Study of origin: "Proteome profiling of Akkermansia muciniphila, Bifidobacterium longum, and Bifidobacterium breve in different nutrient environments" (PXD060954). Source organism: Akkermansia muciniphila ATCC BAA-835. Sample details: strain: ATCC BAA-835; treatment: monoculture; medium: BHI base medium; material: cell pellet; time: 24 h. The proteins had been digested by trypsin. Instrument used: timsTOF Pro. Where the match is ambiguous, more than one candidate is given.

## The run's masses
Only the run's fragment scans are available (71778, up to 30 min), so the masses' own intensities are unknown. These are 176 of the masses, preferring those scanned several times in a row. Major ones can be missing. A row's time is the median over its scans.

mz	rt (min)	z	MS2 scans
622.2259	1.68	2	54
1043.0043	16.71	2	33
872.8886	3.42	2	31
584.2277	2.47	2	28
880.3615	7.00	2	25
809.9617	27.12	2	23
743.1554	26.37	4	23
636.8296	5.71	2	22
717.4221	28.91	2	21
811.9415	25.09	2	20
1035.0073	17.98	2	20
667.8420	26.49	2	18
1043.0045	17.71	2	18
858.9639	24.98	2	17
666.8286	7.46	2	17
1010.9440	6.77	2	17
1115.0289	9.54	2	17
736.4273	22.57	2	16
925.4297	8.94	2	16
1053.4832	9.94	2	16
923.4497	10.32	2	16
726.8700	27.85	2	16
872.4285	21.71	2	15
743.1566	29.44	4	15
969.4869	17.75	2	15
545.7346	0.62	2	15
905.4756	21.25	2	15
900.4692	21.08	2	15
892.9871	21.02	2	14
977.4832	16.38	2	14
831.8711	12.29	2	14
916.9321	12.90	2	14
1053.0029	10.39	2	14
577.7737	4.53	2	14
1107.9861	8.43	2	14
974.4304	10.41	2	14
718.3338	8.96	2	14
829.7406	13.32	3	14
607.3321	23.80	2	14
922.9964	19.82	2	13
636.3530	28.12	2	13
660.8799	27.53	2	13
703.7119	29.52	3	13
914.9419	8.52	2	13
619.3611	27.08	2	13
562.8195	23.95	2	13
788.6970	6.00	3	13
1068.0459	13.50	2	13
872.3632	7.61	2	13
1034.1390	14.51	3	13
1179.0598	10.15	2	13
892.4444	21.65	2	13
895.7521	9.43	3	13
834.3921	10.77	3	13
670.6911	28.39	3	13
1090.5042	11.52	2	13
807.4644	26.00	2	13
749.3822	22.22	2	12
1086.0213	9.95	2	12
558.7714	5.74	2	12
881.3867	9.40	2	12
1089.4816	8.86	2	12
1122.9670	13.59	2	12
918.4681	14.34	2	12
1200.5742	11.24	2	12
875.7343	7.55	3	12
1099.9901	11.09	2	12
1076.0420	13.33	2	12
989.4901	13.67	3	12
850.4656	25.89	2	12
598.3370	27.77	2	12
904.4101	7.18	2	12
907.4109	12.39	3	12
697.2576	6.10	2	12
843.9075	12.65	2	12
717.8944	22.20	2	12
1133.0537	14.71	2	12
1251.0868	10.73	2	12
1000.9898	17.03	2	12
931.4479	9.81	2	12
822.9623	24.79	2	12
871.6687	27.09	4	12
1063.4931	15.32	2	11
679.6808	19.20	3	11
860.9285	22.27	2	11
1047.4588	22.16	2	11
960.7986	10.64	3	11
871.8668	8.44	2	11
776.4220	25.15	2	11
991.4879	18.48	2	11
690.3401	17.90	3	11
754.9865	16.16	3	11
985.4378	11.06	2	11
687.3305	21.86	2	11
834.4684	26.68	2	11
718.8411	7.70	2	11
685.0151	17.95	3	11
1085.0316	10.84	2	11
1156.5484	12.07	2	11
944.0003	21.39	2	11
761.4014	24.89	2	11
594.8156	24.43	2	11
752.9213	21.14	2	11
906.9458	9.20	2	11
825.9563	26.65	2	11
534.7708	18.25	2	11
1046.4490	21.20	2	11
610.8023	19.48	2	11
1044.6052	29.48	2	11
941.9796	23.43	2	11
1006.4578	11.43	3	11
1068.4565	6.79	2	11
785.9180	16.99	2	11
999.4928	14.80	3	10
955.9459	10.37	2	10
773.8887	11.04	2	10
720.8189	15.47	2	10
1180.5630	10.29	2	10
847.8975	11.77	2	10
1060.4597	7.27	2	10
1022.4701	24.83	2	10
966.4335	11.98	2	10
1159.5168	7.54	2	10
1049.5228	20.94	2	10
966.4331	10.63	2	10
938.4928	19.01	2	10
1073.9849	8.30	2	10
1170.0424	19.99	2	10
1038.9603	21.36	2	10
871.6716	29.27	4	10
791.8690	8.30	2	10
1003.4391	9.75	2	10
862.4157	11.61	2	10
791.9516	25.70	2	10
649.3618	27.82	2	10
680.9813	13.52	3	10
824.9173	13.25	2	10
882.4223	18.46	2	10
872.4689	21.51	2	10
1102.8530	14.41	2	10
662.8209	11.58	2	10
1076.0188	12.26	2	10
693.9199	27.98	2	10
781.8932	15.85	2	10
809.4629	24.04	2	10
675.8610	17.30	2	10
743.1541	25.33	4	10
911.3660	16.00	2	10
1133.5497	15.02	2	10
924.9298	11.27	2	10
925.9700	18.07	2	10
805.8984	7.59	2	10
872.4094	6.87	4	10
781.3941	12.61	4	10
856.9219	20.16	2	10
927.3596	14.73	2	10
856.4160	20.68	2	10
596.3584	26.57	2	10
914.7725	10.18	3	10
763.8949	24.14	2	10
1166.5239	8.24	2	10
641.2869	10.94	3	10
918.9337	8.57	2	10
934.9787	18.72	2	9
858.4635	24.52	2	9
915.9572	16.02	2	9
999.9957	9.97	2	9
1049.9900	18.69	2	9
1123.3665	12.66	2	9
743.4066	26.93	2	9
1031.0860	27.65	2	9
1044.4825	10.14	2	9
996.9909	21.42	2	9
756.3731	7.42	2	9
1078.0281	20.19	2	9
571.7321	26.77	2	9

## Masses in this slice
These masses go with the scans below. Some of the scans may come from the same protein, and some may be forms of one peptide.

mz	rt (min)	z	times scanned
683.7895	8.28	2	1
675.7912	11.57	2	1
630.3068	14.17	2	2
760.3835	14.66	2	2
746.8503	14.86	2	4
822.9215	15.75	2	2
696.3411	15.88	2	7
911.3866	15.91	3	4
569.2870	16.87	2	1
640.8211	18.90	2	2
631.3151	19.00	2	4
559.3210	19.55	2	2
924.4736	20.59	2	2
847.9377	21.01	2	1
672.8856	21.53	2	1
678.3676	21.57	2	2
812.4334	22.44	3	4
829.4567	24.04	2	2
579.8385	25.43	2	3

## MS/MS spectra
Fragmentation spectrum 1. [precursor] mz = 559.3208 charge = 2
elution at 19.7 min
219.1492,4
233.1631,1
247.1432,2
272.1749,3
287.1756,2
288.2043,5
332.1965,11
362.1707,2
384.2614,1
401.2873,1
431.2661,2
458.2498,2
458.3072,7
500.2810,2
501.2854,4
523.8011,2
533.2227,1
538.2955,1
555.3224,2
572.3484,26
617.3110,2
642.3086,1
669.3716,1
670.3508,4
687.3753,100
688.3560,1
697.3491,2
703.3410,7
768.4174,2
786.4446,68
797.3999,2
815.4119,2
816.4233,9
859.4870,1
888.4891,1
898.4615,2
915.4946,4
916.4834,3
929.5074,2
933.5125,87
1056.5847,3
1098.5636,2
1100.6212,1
Assigned peaks: 687.3753: y6; 933.5125: y8; 786.4446: y7; 572.3484: y5; 332.1965: b3; 458.3072: y4; 288.2043: y2; 219.1492: FV-CO internal; 670.3508: y6-NH3; 915.4946: y8-H2O; 916.4834: y8-NH3; 247.1432: FV internal; 362.1707: FVD internal; 458.2498: y8-H2O++; 555.3224: y5-NH3; 431.2661: b4; 523.8011: y9++; 384.2614: y3-NH3; 669.3716: y6-H2O; 401.2873: y3
Top hit: AIFVDNGLLR - 99%
Protein: GMP synthase (glutamine-hydrolyzing) (Amuc_0738, B2UQ39)

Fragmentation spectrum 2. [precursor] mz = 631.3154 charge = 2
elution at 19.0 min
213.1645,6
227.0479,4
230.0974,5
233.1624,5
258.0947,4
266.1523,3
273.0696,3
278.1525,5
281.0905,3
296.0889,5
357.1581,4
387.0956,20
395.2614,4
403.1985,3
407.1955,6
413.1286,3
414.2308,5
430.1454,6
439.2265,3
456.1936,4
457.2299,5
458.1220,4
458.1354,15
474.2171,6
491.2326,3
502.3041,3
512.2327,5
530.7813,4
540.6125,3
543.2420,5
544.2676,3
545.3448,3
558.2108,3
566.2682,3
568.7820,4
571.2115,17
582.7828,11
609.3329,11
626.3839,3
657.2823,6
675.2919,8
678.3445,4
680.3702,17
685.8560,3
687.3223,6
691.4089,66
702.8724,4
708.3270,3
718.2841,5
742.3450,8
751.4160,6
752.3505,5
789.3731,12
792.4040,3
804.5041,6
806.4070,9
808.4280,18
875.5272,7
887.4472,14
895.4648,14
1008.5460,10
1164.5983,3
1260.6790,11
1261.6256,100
Assigned peaks: 1261.6256: parent; 691.4089: y6; 387.0956: b3; 571.2115: b5; 458.1354: b4; 875.5272: y8; 804.5041: y7; 414.2308: y4-NH3; 718.2841: b6
Top hit: [Glu->pyro-Glu]-EC[Carbamidomethyl]DAIFIGNLK - 40%
Protein: GMP synthase (glutamine-hydrolyzing) (Amuc_0738, B2UQ39), if the peptide is right

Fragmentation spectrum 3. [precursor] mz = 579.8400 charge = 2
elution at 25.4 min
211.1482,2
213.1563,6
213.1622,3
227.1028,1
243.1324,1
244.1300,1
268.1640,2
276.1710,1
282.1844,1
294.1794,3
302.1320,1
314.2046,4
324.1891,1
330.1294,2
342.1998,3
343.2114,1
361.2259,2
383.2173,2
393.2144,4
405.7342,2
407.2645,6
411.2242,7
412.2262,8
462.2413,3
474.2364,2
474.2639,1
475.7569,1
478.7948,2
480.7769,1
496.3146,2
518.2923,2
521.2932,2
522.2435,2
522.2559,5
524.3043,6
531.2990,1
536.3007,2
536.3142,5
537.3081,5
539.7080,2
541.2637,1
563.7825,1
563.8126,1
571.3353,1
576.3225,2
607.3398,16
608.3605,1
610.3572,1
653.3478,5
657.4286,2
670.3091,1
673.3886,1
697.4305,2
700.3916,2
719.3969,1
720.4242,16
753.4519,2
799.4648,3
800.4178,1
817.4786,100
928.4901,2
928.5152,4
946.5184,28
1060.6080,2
Assigned peaks: 817.4786: y7; 946.5184: y8; 607.3398: y5; 720.4242: y6; 411.2242: EPLA internal; 407.2645: y3; 524.3043: PLAEL internal; 928.5152: y8-H2O; 314.2046: a3; 342.1998: b3; 213.1622: b2; 799.4648: y7-H2O; 294.1794: y2; 536.3007: y4; 521.2932: y9-H2O++; 518.2923: y4-H2O; 276.1710: y2-H2O; 227.1028: EP internal; 243.1324: LE internal; 324.1891: b3-H2O
Top hit: VLEPLAELFK - 99%
Protein: GMP synthase (glutamine-hydrolyzing) (Amuc_0738, B2UQ39)

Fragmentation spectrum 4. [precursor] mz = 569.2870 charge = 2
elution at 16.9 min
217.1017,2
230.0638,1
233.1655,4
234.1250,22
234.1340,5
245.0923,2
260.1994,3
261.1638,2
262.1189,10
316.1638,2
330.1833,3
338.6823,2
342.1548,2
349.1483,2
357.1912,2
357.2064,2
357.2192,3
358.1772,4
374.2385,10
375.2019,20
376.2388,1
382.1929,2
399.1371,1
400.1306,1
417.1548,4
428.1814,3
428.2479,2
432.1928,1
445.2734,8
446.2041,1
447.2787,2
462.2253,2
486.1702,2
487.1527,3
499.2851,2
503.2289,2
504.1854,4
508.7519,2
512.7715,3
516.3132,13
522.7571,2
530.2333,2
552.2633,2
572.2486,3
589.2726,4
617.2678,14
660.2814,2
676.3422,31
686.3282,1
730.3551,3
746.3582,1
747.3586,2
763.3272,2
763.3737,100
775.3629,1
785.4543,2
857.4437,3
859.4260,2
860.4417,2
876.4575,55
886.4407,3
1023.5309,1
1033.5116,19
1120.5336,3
Assigned peaks: 763.3737: y7; 876.4575: y8; 676.3422: y6; 234.1250: a2; 375.2019: b3; 516.3132: y5; 262.1189: b2; 374.2385: y3; 445.2734: y4; 358.1772: b3-NH3; 417.1548: C[Carbamidomethyl]AAN internal; 357.2192: y3-NH3; 260.1994: y2; 428.2479: y4-NH3; 245.0923: b2-NH3; 382.1929: y7++; 499.2851: y5-NH3; 859.4260: y8-NH3; 357.1912: b3-H2O; 1023.5309: y9; 432.1928: LSC[Carbamidomethyl]A internal; 746.3582: y7-NH3
Top hit: NFLSC[Carbamidomethyl]AANLK - 99%
Protein: GMP synthase (glutamine-hydrolyzing) (Amuc_0738, B2UQ39)

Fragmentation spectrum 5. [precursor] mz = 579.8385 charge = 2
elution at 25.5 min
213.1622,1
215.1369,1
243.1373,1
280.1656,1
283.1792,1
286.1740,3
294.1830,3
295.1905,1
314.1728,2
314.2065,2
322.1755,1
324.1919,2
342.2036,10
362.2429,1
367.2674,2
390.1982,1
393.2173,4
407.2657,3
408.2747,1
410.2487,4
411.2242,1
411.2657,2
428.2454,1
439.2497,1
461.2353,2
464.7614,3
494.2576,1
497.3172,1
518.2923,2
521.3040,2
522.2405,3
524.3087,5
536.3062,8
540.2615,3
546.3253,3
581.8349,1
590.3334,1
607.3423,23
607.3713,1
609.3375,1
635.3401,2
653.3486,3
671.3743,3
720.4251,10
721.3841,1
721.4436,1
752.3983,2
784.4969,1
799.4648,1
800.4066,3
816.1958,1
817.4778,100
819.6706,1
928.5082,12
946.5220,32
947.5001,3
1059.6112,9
The same precursor as scan 3 and at about the same time. Shared peaks include scan 3's b3, y2, y3, y4, y5, y6, y7 and y8.
Assigned peaks: 817.4778: y7; 946.5220: y8; 607.3423: y5; 928.5082: y8-H2O; 342.2036: b3; 720.4251: y6; 1059.6112: y9; 536.3062: y4; 524.3087: PLAEL internal; 407.2657: y3; 671.3743: PLAELF internal; 464.7614: y8-H2O++; 294.1830: y2; 518.2923: y4-H2O; 461.2353: AELF internal; 314.2065: a3; 314.1728: LAE internal; 324.1919: b3-H2O; 521.3040: y9-H2O++; 390.1982: ELF internal; 799.4648: y7-H2O; 439.2497: b4; 213.1622: b2; 411.2242: EPLA internal
Top hit: VLEPLAELFK - 99%
Protein: GMP synthase (glutamine-hydrolyzing) (Amuc_0738, B2UQ39)

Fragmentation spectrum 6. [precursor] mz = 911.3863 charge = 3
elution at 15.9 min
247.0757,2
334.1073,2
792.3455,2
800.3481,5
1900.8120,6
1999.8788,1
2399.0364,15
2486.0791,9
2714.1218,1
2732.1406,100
Assigned peaks: 2732.1406: parent; 2399.0364: y21; 2486.0791: y22; 1900.8120: y16; 247.0757: b2; 334.1073: b3; 792.3455: y14++; 1999.8788: y17
Top hit: DMSPSSQVWMSHSDTVDHLAEGC[Carbamidomethyl]R - 60%
Protein: GMP synthase (glutamine-hydrolyzing) (Amuc_0738, B2UQ39), if the peptide is right

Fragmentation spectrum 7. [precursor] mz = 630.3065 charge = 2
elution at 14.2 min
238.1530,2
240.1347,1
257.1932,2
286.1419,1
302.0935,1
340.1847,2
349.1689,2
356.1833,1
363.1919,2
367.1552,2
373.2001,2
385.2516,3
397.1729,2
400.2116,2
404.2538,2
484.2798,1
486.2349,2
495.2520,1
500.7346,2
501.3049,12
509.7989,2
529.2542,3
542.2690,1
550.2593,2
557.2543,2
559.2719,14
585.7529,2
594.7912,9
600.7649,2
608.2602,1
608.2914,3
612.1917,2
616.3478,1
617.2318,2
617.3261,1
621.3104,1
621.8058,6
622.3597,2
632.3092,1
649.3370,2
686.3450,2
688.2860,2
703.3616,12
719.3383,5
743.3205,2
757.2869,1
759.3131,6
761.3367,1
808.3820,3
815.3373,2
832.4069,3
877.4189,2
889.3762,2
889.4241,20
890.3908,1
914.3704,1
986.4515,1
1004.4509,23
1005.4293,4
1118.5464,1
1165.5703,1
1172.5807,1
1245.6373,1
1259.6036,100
Assigned peaks: 1259.6036: parent; 1004.4509: y9; 889.4241: y8; 559.2719: y10++; 501.3049: y4; 703.3616: y6; 594.7912: y11++; 759.3131: b8; 832.4069: y7; 238.1530: b3-H2O; 550.2593: y10-H2O++; 686.3450: y6-NH3; 557.2543: b6; 404.2538: y3; 986.4515: y9-H2O; 621.3104: parent-H2O++; 484.2798: y4-NH3; 286.1419: LDG internal
Top hit: AALDGESDPEKK - 99%
Protein: GMP synthase (glutamine-hydrolyzing) (Amuc_0738, B2UQ39)

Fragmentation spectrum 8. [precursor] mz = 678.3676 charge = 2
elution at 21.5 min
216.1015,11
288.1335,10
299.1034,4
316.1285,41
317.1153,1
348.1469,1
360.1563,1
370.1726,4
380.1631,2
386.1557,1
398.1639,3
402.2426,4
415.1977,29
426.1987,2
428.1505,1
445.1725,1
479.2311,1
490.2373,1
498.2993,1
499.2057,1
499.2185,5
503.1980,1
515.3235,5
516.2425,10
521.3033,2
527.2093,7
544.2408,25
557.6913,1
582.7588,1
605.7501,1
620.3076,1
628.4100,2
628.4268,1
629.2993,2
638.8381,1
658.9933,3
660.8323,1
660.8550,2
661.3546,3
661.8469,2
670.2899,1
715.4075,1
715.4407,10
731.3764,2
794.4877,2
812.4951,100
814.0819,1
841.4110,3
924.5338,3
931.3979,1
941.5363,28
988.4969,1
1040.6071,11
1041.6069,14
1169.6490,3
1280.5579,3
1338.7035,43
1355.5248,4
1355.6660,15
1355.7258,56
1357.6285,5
Assigned peaks: 812.4951: y8; 1355.7258: parent; 316.1285: b2; 415.1977: b3; 941.5363: y9; 544.2408: b4; 1041.6069: y10 M+1; 1040.6071: y10; 715.4407: y7; 288.1335: a2; 516.2425: a4; 515.3235: y5; 402.2426: y4; 1169.6490: y11; 841.4110: b7; 794.4877: y8-H2O; 628.4100: y6; 498.2993: y5-NH3
Top hit: WEVEPSLLAGVR - 99%
Protein: F0F1-type ATP synthase delta subunit-like protein (Amuc_0509, B2UNX7)

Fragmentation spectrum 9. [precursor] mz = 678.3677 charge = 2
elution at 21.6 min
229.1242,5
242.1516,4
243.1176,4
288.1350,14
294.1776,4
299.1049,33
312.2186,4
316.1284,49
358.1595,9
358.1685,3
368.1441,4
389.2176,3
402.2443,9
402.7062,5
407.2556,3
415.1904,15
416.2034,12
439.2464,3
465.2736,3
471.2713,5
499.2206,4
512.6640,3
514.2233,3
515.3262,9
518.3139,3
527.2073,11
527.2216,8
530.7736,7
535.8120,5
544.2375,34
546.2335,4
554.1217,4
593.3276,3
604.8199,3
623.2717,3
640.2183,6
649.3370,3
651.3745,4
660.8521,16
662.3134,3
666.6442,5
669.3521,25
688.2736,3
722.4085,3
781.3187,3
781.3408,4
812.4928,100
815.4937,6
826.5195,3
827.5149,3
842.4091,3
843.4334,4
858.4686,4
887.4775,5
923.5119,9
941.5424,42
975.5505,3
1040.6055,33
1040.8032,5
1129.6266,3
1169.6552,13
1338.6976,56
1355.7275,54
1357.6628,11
Same precursor as scan 8 and at about the same time. The peaks in common include that scan's b3, b4, y4, y5, y8, y9, y10 and y11.
Assigned peaks: 812.4928: y8; 1355.7275: parent; 316.1284: b2; 941.5424: y9; 544.2375: b4; 1040.6055: y10; 669.3521: parent-H2O++; 415.1904: b3; 288.1350: a2; 1169.6552: y11; 358.1595: EVE internal; 402.2443: y4; 515.3262: y5; 471.2713: y9++; 623.2717: b5-H2O
Top hit: WEVEPSLLAGVR - 99%
Protein: F0F1-type ATP synthase delta subunit-like protein (Amuc_0509, B2UNX7)

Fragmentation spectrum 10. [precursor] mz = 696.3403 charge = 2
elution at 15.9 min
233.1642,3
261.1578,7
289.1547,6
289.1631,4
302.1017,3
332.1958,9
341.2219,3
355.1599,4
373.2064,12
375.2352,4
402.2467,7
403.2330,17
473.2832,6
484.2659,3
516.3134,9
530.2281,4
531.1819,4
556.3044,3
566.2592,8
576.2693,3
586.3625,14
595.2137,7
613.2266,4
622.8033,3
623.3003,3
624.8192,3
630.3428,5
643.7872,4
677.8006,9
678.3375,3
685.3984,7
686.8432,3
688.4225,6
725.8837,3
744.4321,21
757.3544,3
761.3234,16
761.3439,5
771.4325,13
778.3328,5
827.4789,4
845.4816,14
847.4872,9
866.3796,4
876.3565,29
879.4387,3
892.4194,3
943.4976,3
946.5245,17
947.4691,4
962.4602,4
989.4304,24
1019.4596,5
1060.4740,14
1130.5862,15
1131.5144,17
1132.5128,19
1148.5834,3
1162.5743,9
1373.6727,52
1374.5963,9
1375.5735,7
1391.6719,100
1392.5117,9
Assigned peaks: 876.3565: y8; 989.4304: y9; 1132.5128: y11 M+1; 1131.5144: y11; 403.2330: b4; 761.3234: y7; 1060.4740: y10; 373.2064: y3; 516.3134: b5; 332.1958: b3; 566.2592: y11++; 261.1578: b2; 1019.4596: b10; 375.2352: a4; 233.1642: a2; 623.3003: y12++ M+1; 622.8033: y12++
Top hit: FLAALDGESDPEK - 90%
Protein: GMP synthase (glutamine-hydrolyzing) (Amuc_0738, B2UQ39)

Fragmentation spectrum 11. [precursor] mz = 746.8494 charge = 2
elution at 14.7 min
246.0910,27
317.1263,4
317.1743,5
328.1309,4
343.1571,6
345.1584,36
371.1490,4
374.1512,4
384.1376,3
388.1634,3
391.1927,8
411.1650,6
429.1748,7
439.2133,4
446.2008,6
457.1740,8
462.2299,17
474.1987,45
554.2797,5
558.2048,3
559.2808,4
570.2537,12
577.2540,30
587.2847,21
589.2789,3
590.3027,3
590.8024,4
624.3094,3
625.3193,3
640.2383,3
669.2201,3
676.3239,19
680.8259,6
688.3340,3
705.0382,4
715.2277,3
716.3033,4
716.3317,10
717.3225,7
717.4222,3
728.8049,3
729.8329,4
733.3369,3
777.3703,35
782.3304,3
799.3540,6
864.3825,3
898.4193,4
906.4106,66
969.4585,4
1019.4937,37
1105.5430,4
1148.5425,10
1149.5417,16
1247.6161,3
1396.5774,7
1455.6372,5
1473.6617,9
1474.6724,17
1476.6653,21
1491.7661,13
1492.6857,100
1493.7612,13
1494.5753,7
Assigned peaks: 1492.6857: parent; 906.4106: y8; 474.1987: b4; 1019.4937: y9; 345.1584: b3; 777.3703: y7; 577.2540: y5; 246.0910: b2; 587.2847: b5; 676.3239: y6; 462.2299: y4; 570.2537: b5-NH3; 1148.5425: y10; 716.3317: b6; 457.1740: b4-NH3; 391.1927: y3; 799.3540: b7-H2O; 898.4193: b8-H2O; 328.1309: b3-NH3; 1247.6161: y11; 688.3340: a6; 624.3094: y11++
Top hit: MNVEIETVDASER - 99%
Protein: GMP synthase (glutamine-hydrolyzing) (Amuc_0738, B2UQ39)

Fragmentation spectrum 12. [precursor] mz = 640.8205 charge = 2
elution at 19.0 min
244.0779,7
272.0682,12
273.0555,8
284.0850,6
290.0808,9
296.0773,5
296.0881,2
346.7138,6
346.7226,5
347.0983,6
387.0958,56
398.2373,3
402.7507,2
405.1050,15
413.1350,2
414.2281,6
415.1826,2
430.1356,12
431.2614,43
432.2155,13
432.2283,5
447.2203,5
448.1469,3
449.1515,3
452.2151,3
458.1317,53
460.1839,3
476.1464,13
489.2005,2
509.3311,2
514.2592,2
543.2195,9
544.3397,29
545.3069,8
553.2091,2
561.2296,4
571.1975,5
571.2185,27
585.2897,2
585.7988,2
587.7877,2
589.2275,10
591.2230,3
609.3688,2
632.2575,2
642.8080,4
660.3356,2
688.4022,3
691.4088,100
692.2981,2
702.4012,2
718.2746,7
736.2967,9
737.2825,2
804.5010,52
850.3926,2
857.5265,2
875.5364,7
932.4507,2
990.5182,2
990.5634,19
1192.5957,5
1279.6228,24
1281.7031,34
Assigned peaks: 691.4088: y6; 387.0958: b3-H2O; 458.1317: b4-H2O; 804.5010: y7; 431.2614: y4; 544.3397: y5; 571.2185: b5-H2O; 990.5634: y9; 405.1050: b3; 476.1464: b4; 272.0682: b2-H2O; 589.2275: b5; 736.2967: b6; 290.0808: b2; 875.5364: y8; 718.2746: b6-H2O; 414.2281: y4-NH3; 447.2203: DAIF internal; 561.2296: a5; 448.1469: a4; 398.2373: IGNL internal; 460.1839: C[Carbamidomethyl]DAI internal; 402.7507: y7++
Top hit: EC[Carbamidomethyl]DAIFIGNLK as its M+1 isotope - 99%
Protein: GMP synthase (glutamine-hydrolyzing) (Amuc_0738, B2UQ39)

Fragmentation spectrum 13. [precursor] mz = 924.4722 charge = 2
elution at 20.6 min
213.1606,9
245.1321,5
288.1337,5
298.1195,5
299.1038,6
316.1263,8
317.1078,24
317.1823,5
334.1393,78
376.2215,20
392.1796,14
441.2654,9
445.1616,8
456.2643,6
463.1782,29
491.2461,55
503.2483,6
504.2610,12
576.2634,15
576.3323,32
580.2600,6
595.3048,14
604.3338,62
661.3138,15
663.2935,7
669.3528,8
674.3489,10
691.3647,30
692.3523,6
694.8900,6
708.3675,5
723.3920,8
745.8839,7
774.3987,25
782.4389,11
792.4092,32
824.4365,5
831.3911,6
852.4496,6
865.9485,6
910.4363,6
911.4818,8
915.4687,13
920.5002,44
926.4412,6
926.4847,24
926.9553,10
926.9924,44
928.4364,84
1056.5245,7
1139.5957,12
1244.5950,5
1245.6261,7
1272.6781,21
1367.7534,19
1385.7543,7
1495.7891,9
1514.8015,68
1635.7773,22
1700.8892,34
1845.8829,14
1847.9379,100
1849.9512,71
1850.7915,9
Assigned peaks: 1847.9379: parent; 928.4364: y8; 334.1393: y2; 1514.8015: b14; 604.3338: b5; 491.2461: b4; 920.5002: b8; 1700.8892: b15; 576.3323: a5; 792.4092: b7; 691.3647: b6; 463.1782: y3; 774.3987: b7-H2O; 1635.7773: y14; 1272.6781: b12; 376.2215: b3; 1367.7534: b13-H2O; 576.2634: y4; 595.3048: PPASIE internal; 392.1796: LYD internal; 915.4687: parent-H2O++; 213.1606: b2; 316.1263: y2-H2O; 445.1616: y3-H2O; 1056.5245: y9; 1385.7543: b13; 663.2935: y5; 910.4363: y8-H2O; 831.3911: y7; 865.9485: y15-H2O++; 1244.5950: y11; 317.1823: STK internal
Top hit: VLYDISTKPPASIEWE - 99%
Protein: GMP synthase (glutamine-hydrolyzing) (Amuc_0738, B2UQ39)

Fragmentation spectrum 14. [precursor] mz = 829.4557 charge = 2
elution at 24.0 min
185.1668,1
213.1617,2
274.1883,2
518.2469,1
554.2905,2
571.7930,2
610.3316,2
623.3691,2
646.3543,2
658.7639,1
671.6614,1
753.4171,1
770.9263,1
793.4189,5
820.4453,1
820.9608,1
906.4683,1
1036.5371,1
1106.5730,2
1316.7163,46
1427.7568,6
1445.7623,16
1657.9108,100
Compared with scan 3, this peptide measures about 499.23 Da heavier. Shared peaks include that scan's b2. Shifted by that mass: that scan's y2 to 793.4189 (y6 here), y5 to 1106.5730 (y9 here), y7 to 1316.7163 (y11 here), y8 to 1445.7623 (y12 here).
Assigned peaks: 1657.9108: parent; 1316.7163: y11; 1445.7623: y12; 1427.7568: y12-H2O; 793.4189: y6; 646.3543: y5; 623.3691: b6; 1106.5730: y9; 213.1617: b2; 610.3316: y10++; 274.1883: y2; 518.2469: y4; 820.9608: parent-NH3++; 770.9263: y13-H2O++; 185.1668: a2; 820.4453: parent-H2O++
Top hit: VLEPLAELFKDEVR - 99%
Protein: GMP synthase (glutamine-hydrolyzing) (Amuc_0738, B2UQ39)

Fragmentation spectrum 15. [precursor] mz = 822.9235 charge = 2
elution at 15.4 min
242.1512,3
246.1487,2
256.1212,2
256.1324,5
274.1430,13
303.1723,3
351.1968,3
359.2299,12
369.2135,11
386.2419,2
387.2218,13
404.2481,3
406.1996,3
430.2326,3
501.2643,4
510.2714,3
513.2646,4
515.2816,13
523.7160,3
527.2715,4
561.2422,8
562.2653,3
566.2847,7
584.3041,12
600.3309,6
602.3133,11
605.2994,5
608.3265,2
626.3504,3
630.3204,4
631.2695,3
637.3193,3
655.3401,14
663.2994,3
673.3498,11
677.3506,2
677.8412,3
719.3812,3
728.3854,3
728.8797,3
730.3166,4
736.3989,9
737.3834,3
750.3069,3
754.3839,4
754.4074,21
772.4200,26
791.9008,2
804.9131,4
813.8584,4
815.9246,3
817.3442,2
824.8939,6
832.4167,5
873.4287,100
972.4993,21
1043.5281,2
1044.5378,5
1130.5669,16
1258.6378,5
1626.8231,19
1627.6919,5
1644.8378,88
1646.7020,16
Assigned peaks: 873.4287: y7; 1644.8378: parent; 772.4200: b8; 972.4993: y8; 754.4074: b8-H2O; 1130.5669: y10; 655.3401: b7-H2O; 274.1430: b3; 387.2218: b4; 515.2816: b5; 584.3041: b6-H2O; 359.2299: a4; 369.2135: b4-H2O; 673.3498: b7; 602.3133: b6; 256.1324: b3-H2O; 1258.6378: y11; 513.2646: y9-H2O++; 677.8412: y12-NH3++; 242.1512: IQ internal; 663.2994: y5; 677.3506: y12-H2O++; 1043.5281: y9
Top hit: TATIQSAVPLTEEER - 99%
Protein: F0F1-type ATP synthase delta subunit-like protein (Amuc_0509, B2UNX7)

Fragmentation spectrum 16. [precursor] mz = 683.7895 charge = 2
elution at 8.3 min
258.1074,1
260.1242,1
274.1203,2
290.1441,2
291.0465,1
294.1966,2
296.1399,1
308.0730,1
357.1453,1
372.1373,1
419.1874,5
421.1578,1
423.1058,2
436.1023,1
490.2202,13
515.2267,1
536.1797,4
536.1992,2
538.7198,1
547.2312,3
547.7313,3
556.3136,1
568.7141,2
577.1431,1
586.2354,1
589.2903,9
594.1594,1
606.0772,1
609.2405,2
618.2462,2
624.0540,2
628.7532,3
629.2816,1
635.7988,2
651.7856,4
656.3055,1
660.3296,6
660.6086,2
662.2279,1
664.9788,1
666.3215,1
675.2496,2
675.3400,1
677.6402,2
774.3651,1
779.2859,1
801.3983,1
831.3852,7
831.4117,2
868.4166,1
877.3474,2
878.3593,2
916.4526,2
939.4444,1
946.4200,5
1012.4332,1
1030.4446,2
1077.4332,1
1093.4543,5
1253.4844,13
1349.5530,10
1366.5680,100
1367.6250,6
Assigned peaks: 1366.5680: parent; 1253.4844: y11; 490.2202: y4; 589.2903: y5; 831.3852: y8; 660.3296: y6; 1093.4543: y10; 419.1874: y3; 946.4200: y9; 651.7856: parent-CH4SO++; 536.1797: b4; 547.7313: y10++ M+1; 547.2312: y10++; 290.1441: y2; 618.2462: y11-H2O++; 274.1203: b2; 877.3474: b8; 1077.4332: b10; 774.3651: y7; 538.7198: y10-NH3++; 421.1578: b3
Top hit: LC[Carbamidomethyl]M[Oxidation]DGNAVAEDR - 99%
Protein: F0F1-type ATP synthase delta subunit-like protein (Amuc_0509, B2UNX7)

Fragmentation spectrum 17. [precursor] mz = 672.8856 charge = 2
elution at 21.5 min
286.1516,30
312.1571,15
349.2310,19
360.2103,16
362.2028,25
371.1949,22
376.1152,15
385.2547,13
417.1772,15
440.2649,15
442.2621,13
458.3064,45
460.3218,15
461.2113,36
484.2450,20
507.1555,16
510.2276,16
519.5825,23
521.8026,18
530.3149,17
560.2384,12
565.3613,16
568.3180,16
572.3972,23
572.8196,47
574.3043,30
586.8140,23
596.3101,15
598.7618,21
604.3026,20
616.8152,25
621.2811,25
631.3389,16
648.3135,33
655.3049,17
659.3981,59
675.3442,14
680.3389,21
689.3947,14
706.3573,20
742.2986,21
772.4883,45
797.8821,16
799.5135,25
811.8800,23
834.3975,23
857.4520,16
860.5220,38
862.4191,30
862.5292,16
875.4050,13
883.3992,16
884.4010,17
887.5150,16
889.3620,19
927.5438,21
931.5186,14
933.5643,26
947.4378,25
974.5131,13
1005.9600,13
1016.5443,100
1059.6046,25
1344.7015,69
Assigned peaks: 860.5220: y8; 648.3135: b5; 286.1516: b2; 1059.6046: y10; 349.2310: y7++; 521.8026: y10-NH3++; 530.3149: y10++
Top hit: VWQAYAGLIPVK - 90%
Protein: GMP synthase (glutamine-hydrolyzing) (Amuc_0738, B2UQ39)

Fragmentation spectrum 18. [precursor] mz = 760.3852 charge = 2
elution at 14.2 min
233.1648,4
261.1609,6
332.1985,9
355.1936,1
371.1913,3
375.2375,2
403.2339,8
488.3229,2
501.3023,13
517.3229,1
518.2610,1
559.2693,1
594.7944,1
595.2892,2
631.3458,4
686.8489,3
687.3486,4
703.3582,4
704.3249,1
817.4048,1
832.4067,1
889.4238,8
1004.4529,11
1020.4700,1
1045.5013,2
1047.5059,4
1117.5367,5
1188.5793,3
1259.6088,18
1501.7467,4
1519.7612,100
Against scan 10, the neutral mass is about 128.09 Da heavier. Shared peaks include that scan's b2, b3 and b4. Shifted by that mass: that scan's y3 to 501.3023 (y4 here), y7 to 889.4238 (y8 here), y8 to 1004.4529 (y9 here), y9 to 1117.5367 (y10 here), y10 to 1188.5793 (y11 here).
Assigned peaks: 1519.7612: parent; 1259.6088: y12; 501.3023: y4; 1004.4529: y9; 332.1985: b3; 889.4238: y8; 403.2339: b4; 261.1609: b2; 1117.5367: y10; 233.1648: a2; 703.3582: y6; 687.3486: y13++ M+1; 631.3458: b6; 686.8489: y13++; 1188.5793: y11; 371.1913: AALD internal; 375.2375: a4; 559.2693: y10++; 832.4067: y7; 594.7944: y11++; 817.4048: b8
Top hit: FLAALDGESDPEKK - 99%
Protein: GMP synthase (glutamine-hydrolyzing) (Amuc_0738, B2UQ39)

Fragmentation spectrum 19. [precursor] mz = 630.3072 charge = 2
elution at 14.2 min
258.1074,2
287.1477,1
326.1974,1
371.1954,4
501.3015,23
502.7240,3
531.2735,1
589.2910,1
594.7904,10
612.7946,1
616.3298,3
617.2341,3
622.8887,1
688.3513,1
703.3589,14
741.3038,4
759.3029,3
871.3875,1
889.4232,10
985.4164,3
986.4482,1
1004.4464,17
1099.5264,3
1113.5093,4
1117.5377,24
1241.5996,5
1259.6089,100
The same precursor as scan 7 and at about the same time. Shared peaks include that scan's b8, y4, y6, y8, y9 and y11++.
Assigned peaks: 1259.6089: parent; 1117.5377: y10; 501.3015: y4; 1004.4464: y9; 703.3589: y6; 594.7904: y11++; 889.4232: y8; 1113.5093: b11; 371.1954: b4; 741.3038: b8-H2O; 1099.5264: y10-H2O; 985.4164: b10; 616.3298: y5; 502.7240: y9++; 759.3029: b8; 986.4482: y9-H2O
Top hit: AALDGESDPEKK - 99%
Protein: GMP synthase (glutamine-hydrolyzing) (Amuc_0738, B2UQ39)

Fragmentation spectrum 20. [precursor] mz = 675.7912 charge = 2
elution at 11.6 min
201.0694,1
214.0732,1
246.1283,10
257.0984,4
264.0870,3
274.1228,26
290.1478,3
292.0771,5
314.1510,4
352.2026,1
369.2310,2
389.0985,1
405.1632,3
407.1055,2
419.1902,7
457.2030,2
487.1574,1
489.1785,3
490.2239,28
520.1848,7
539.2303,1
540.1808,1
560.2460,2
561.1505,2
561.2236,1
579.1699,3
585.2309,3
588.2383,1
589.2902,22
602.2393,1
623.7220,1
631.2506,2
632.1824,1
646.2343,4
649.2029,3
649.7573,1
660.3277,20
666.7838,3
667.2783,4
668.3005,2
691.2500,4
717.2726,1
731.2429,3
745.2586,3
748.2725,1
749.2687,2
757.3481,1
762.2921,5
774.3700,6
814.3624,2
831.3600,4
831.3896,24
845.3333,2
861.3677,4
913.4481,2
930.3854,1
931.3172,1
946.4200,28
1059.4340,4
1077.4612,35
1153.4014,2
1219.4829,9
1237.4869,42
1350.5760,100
Compared with scan 16, the neutral mass is about 16.00 Da lighter. Shared peaks include that scan's y2, y3, y4, y5, y6, y7, y8 and y9. Moved by the same mass, divided by the ion's charge: that scan's b3 to 405.1632, b4 to 520.1848, b8 to 861.3677, y10 to 1077.4612, y10++ to 539.2303.
Assigned peaks: 1350.5760: parent; 1237.4869: y11; 1077.4612: y10; 946.4200: y9; 490.2239: y4; 274.1228: b2; 831.3896: y8; 589.2902: y5; 660.3277: y6; 246.1283: a2; 1219.4829: y11-H2O; 520.1848: b4; 419.1902: y3; 774.3700: y7; 762.2921: b7; 292.0771: C[Carbamidomethyl]M internal; 861.3677: b8; 691.2500: b6; 667.2783: parent-NH3++; 1059.4340: y10-H2O; 405.1632: b3; 666.7838: parent-H2O++; 290.1478: y2; 745.2586: b7-NH3; 407.1055: C[Carbamidomethyl]MD internal; 814.3624: y8-NH3; 757.3481: y7-NH3; 539.2303: y10++
Top hit: LC[Carbamidomethyl]MDGNAVAEDR - 99%
Protein: F0F1-type ATP synthase delta subunit-like protein (Amuc_0509, B2UNX7)

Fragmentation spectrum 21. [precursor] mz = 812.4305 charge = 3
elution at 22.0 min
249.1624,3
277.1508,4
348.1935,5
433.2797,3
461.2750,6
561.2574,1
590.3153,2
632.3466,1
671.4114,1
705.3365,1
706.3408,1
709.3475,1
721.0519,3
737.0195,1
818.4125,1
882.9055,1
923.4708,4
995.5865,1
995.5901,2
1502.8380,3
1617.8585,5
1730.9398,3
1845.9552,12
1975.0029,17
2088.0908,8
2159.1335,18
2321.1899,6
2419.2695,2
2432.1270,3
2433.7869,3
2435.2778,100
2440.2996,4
Assigned peaks: 2435.2778: parent; 2159.1335: y21; 1975.0029: y19; 1845.9552: y18; 2088.0908: y20; 461.2750: b4; 1617.8585: y16; 348.1935: b3; 923.4708: y18++; 277.1508: b2; 1730.9398: y17; 249.1624: a2; 433.2797: a4; 1502.8380: y15; 590.3153: b5; 995.5901: y11; 671.4114: y7; 705.3365: b6
Top hit: LYALEDLDQIHEPGAVILSGGPK - 90%
Protein: GMP synthase (glutamine-hydrolyzing) (Amuc_0738, B2UQ39)

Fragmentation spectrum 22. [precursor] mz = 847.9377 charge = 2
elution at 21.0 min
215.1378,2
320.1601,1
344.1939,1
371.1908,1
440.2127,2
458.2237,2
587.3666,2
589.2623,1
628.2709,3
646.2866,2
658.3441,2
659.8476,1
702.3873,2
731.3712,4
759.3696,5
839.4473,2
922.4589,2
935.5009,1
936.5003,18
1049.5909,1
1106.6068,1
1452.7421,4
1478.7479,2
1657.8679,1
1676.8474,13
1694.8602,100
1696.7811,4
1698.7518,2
Assigned peaks: 1694.8602: parent; 936.5003: y7; 759.3696: b8; 1452.7421: y13; 731.3712: a8; 628.2709: b7-H2O; 839.4473: y6; 587.3666: y4; 702.3873: y5; 440.2127: b5-H2O; 215.1378: a2; 458.2237: b5; 646.2866: b7; 371.1908: b4; 1049.5909: y8; 589.2623: b6; 1106.6068: y9
Top hit: ELGASMGIPHDILWR - 99%
Protein: GMP synthase (glutamine-hydrolyzing) (Amuc_0738, B2UQ39)

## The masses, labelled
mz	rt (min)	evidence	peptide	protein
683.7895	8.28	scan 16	LC[Carbamidomethyl]M[Oxidation]DGNAVAEDR	F0F1-type ATP synthase delta subunit-like protein (B2UNX7)
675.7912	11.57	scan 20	LC[Carbamidomethyl]MDGNAVAEDR	F0F1-type ATP synthase delta subunit-like protein (B2UNX7)
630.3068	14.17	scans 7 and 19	AALDGESDPEKK	GMP synthase (glutamine-hydrolyzing) (B2UQ39)
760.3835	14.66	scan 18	FLAALDGESDPEKK	GMP synthase (glutamine-hydrolyzing) (B2UQ39)
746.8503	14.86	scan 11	MNVEIETVDASER	GMP synthase (glutamine-hydrolyzing) (B2UQ39)
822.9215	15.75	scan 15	TATIQSAVPLTEEER	F0F1-type ATP synthase delta subunit-like protein (B2UNX7)
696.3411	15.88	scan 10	FLAALDGESDPEK	GMP synthase (glutamine-hydrolyzing) (B2UQ39)
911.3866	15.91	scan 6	DMSPSSQVWMSHSDTVDHLAEGC[Carbamidomethyl]R (uncertain)	GMP synthase (glutamine-hydrolyzing) (B2UQ39), if the peptide is right
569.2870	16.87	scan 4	NFLSC[Carbamidomethyl]AANLK	GMP synthase (glutamine-hydrolyzing) (B2UQ39)
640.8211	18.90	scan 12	EC[Carbamidomethyl]DAIFIGNLK as its M+1 isotope	GMP synthase (glutamine-hydrolyzing) (B2UQ39)
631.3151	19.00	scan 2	[Glu->pyro-Glu]-EC[Carbamidomethyl]DAIFIGNLK (only a guess)	GMP synthase (glutamine-hydrolyzing) (B2UQ39), if the peptide is right
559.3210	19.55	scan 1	AIFVDNGLLR	GMP synthase (glutamine-hydrolyzing) (B2UQ39)
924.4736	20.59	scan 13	VLYDISTKPPASIEWE	GMP synthase (glutamine-hydrolyzing) (B2UQ39)
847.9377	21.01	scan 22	ELGASMGIPHDILWR	GMP synthase (glutamine-hydrolyzing) (B2UQ39)
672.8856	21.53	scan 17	VWQAYAGLIPVK	GMP synthase (glutamine-hydrolyzing) (B2UQ39)
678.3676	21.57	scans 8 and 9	WEVEPSLLAGVR	F0F1-type ATP synthase delta subunit-like protein (B2UNX7)
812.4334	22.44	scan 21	LYALEDLDQIHEPGAVILSGGPK	GMP synthase (glutamine-hydrolyzing) (B2UQ39)
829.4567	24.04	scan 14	VLEPLAELFKDEVR	GMP synthase (glutamine-hydrolyzing) (B2UQ39)
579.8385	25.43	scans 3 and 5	VLEPLAELFK	GMP synthase (glutamine-hydrolyzing) (B2UQ39)

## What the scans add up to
- Scans 1, 3, 4, 5, 7, 10, 11, 12, 13, 14, 17, 18, 19, 21 and 22: 13 peptides of GMP synthase (glutamine-hydrolyzing) (Amuc_0738, B2UQ39). These scans cover residues 33-55, 182-191, 241-250, 264-290, 354-382, 408-418, 426-437 and 492-507 of its 507 residues. Scans 2 and 6 may belong here too.
- Scans 8, 9, 15, 16 and 20: 3 peptides of F0F1-type ATP synthase delta subunit-like protein (Amuc_0509, B2UNX7). These scans cover residues 17-28, 63-77 and 96-107 of its 135 residues.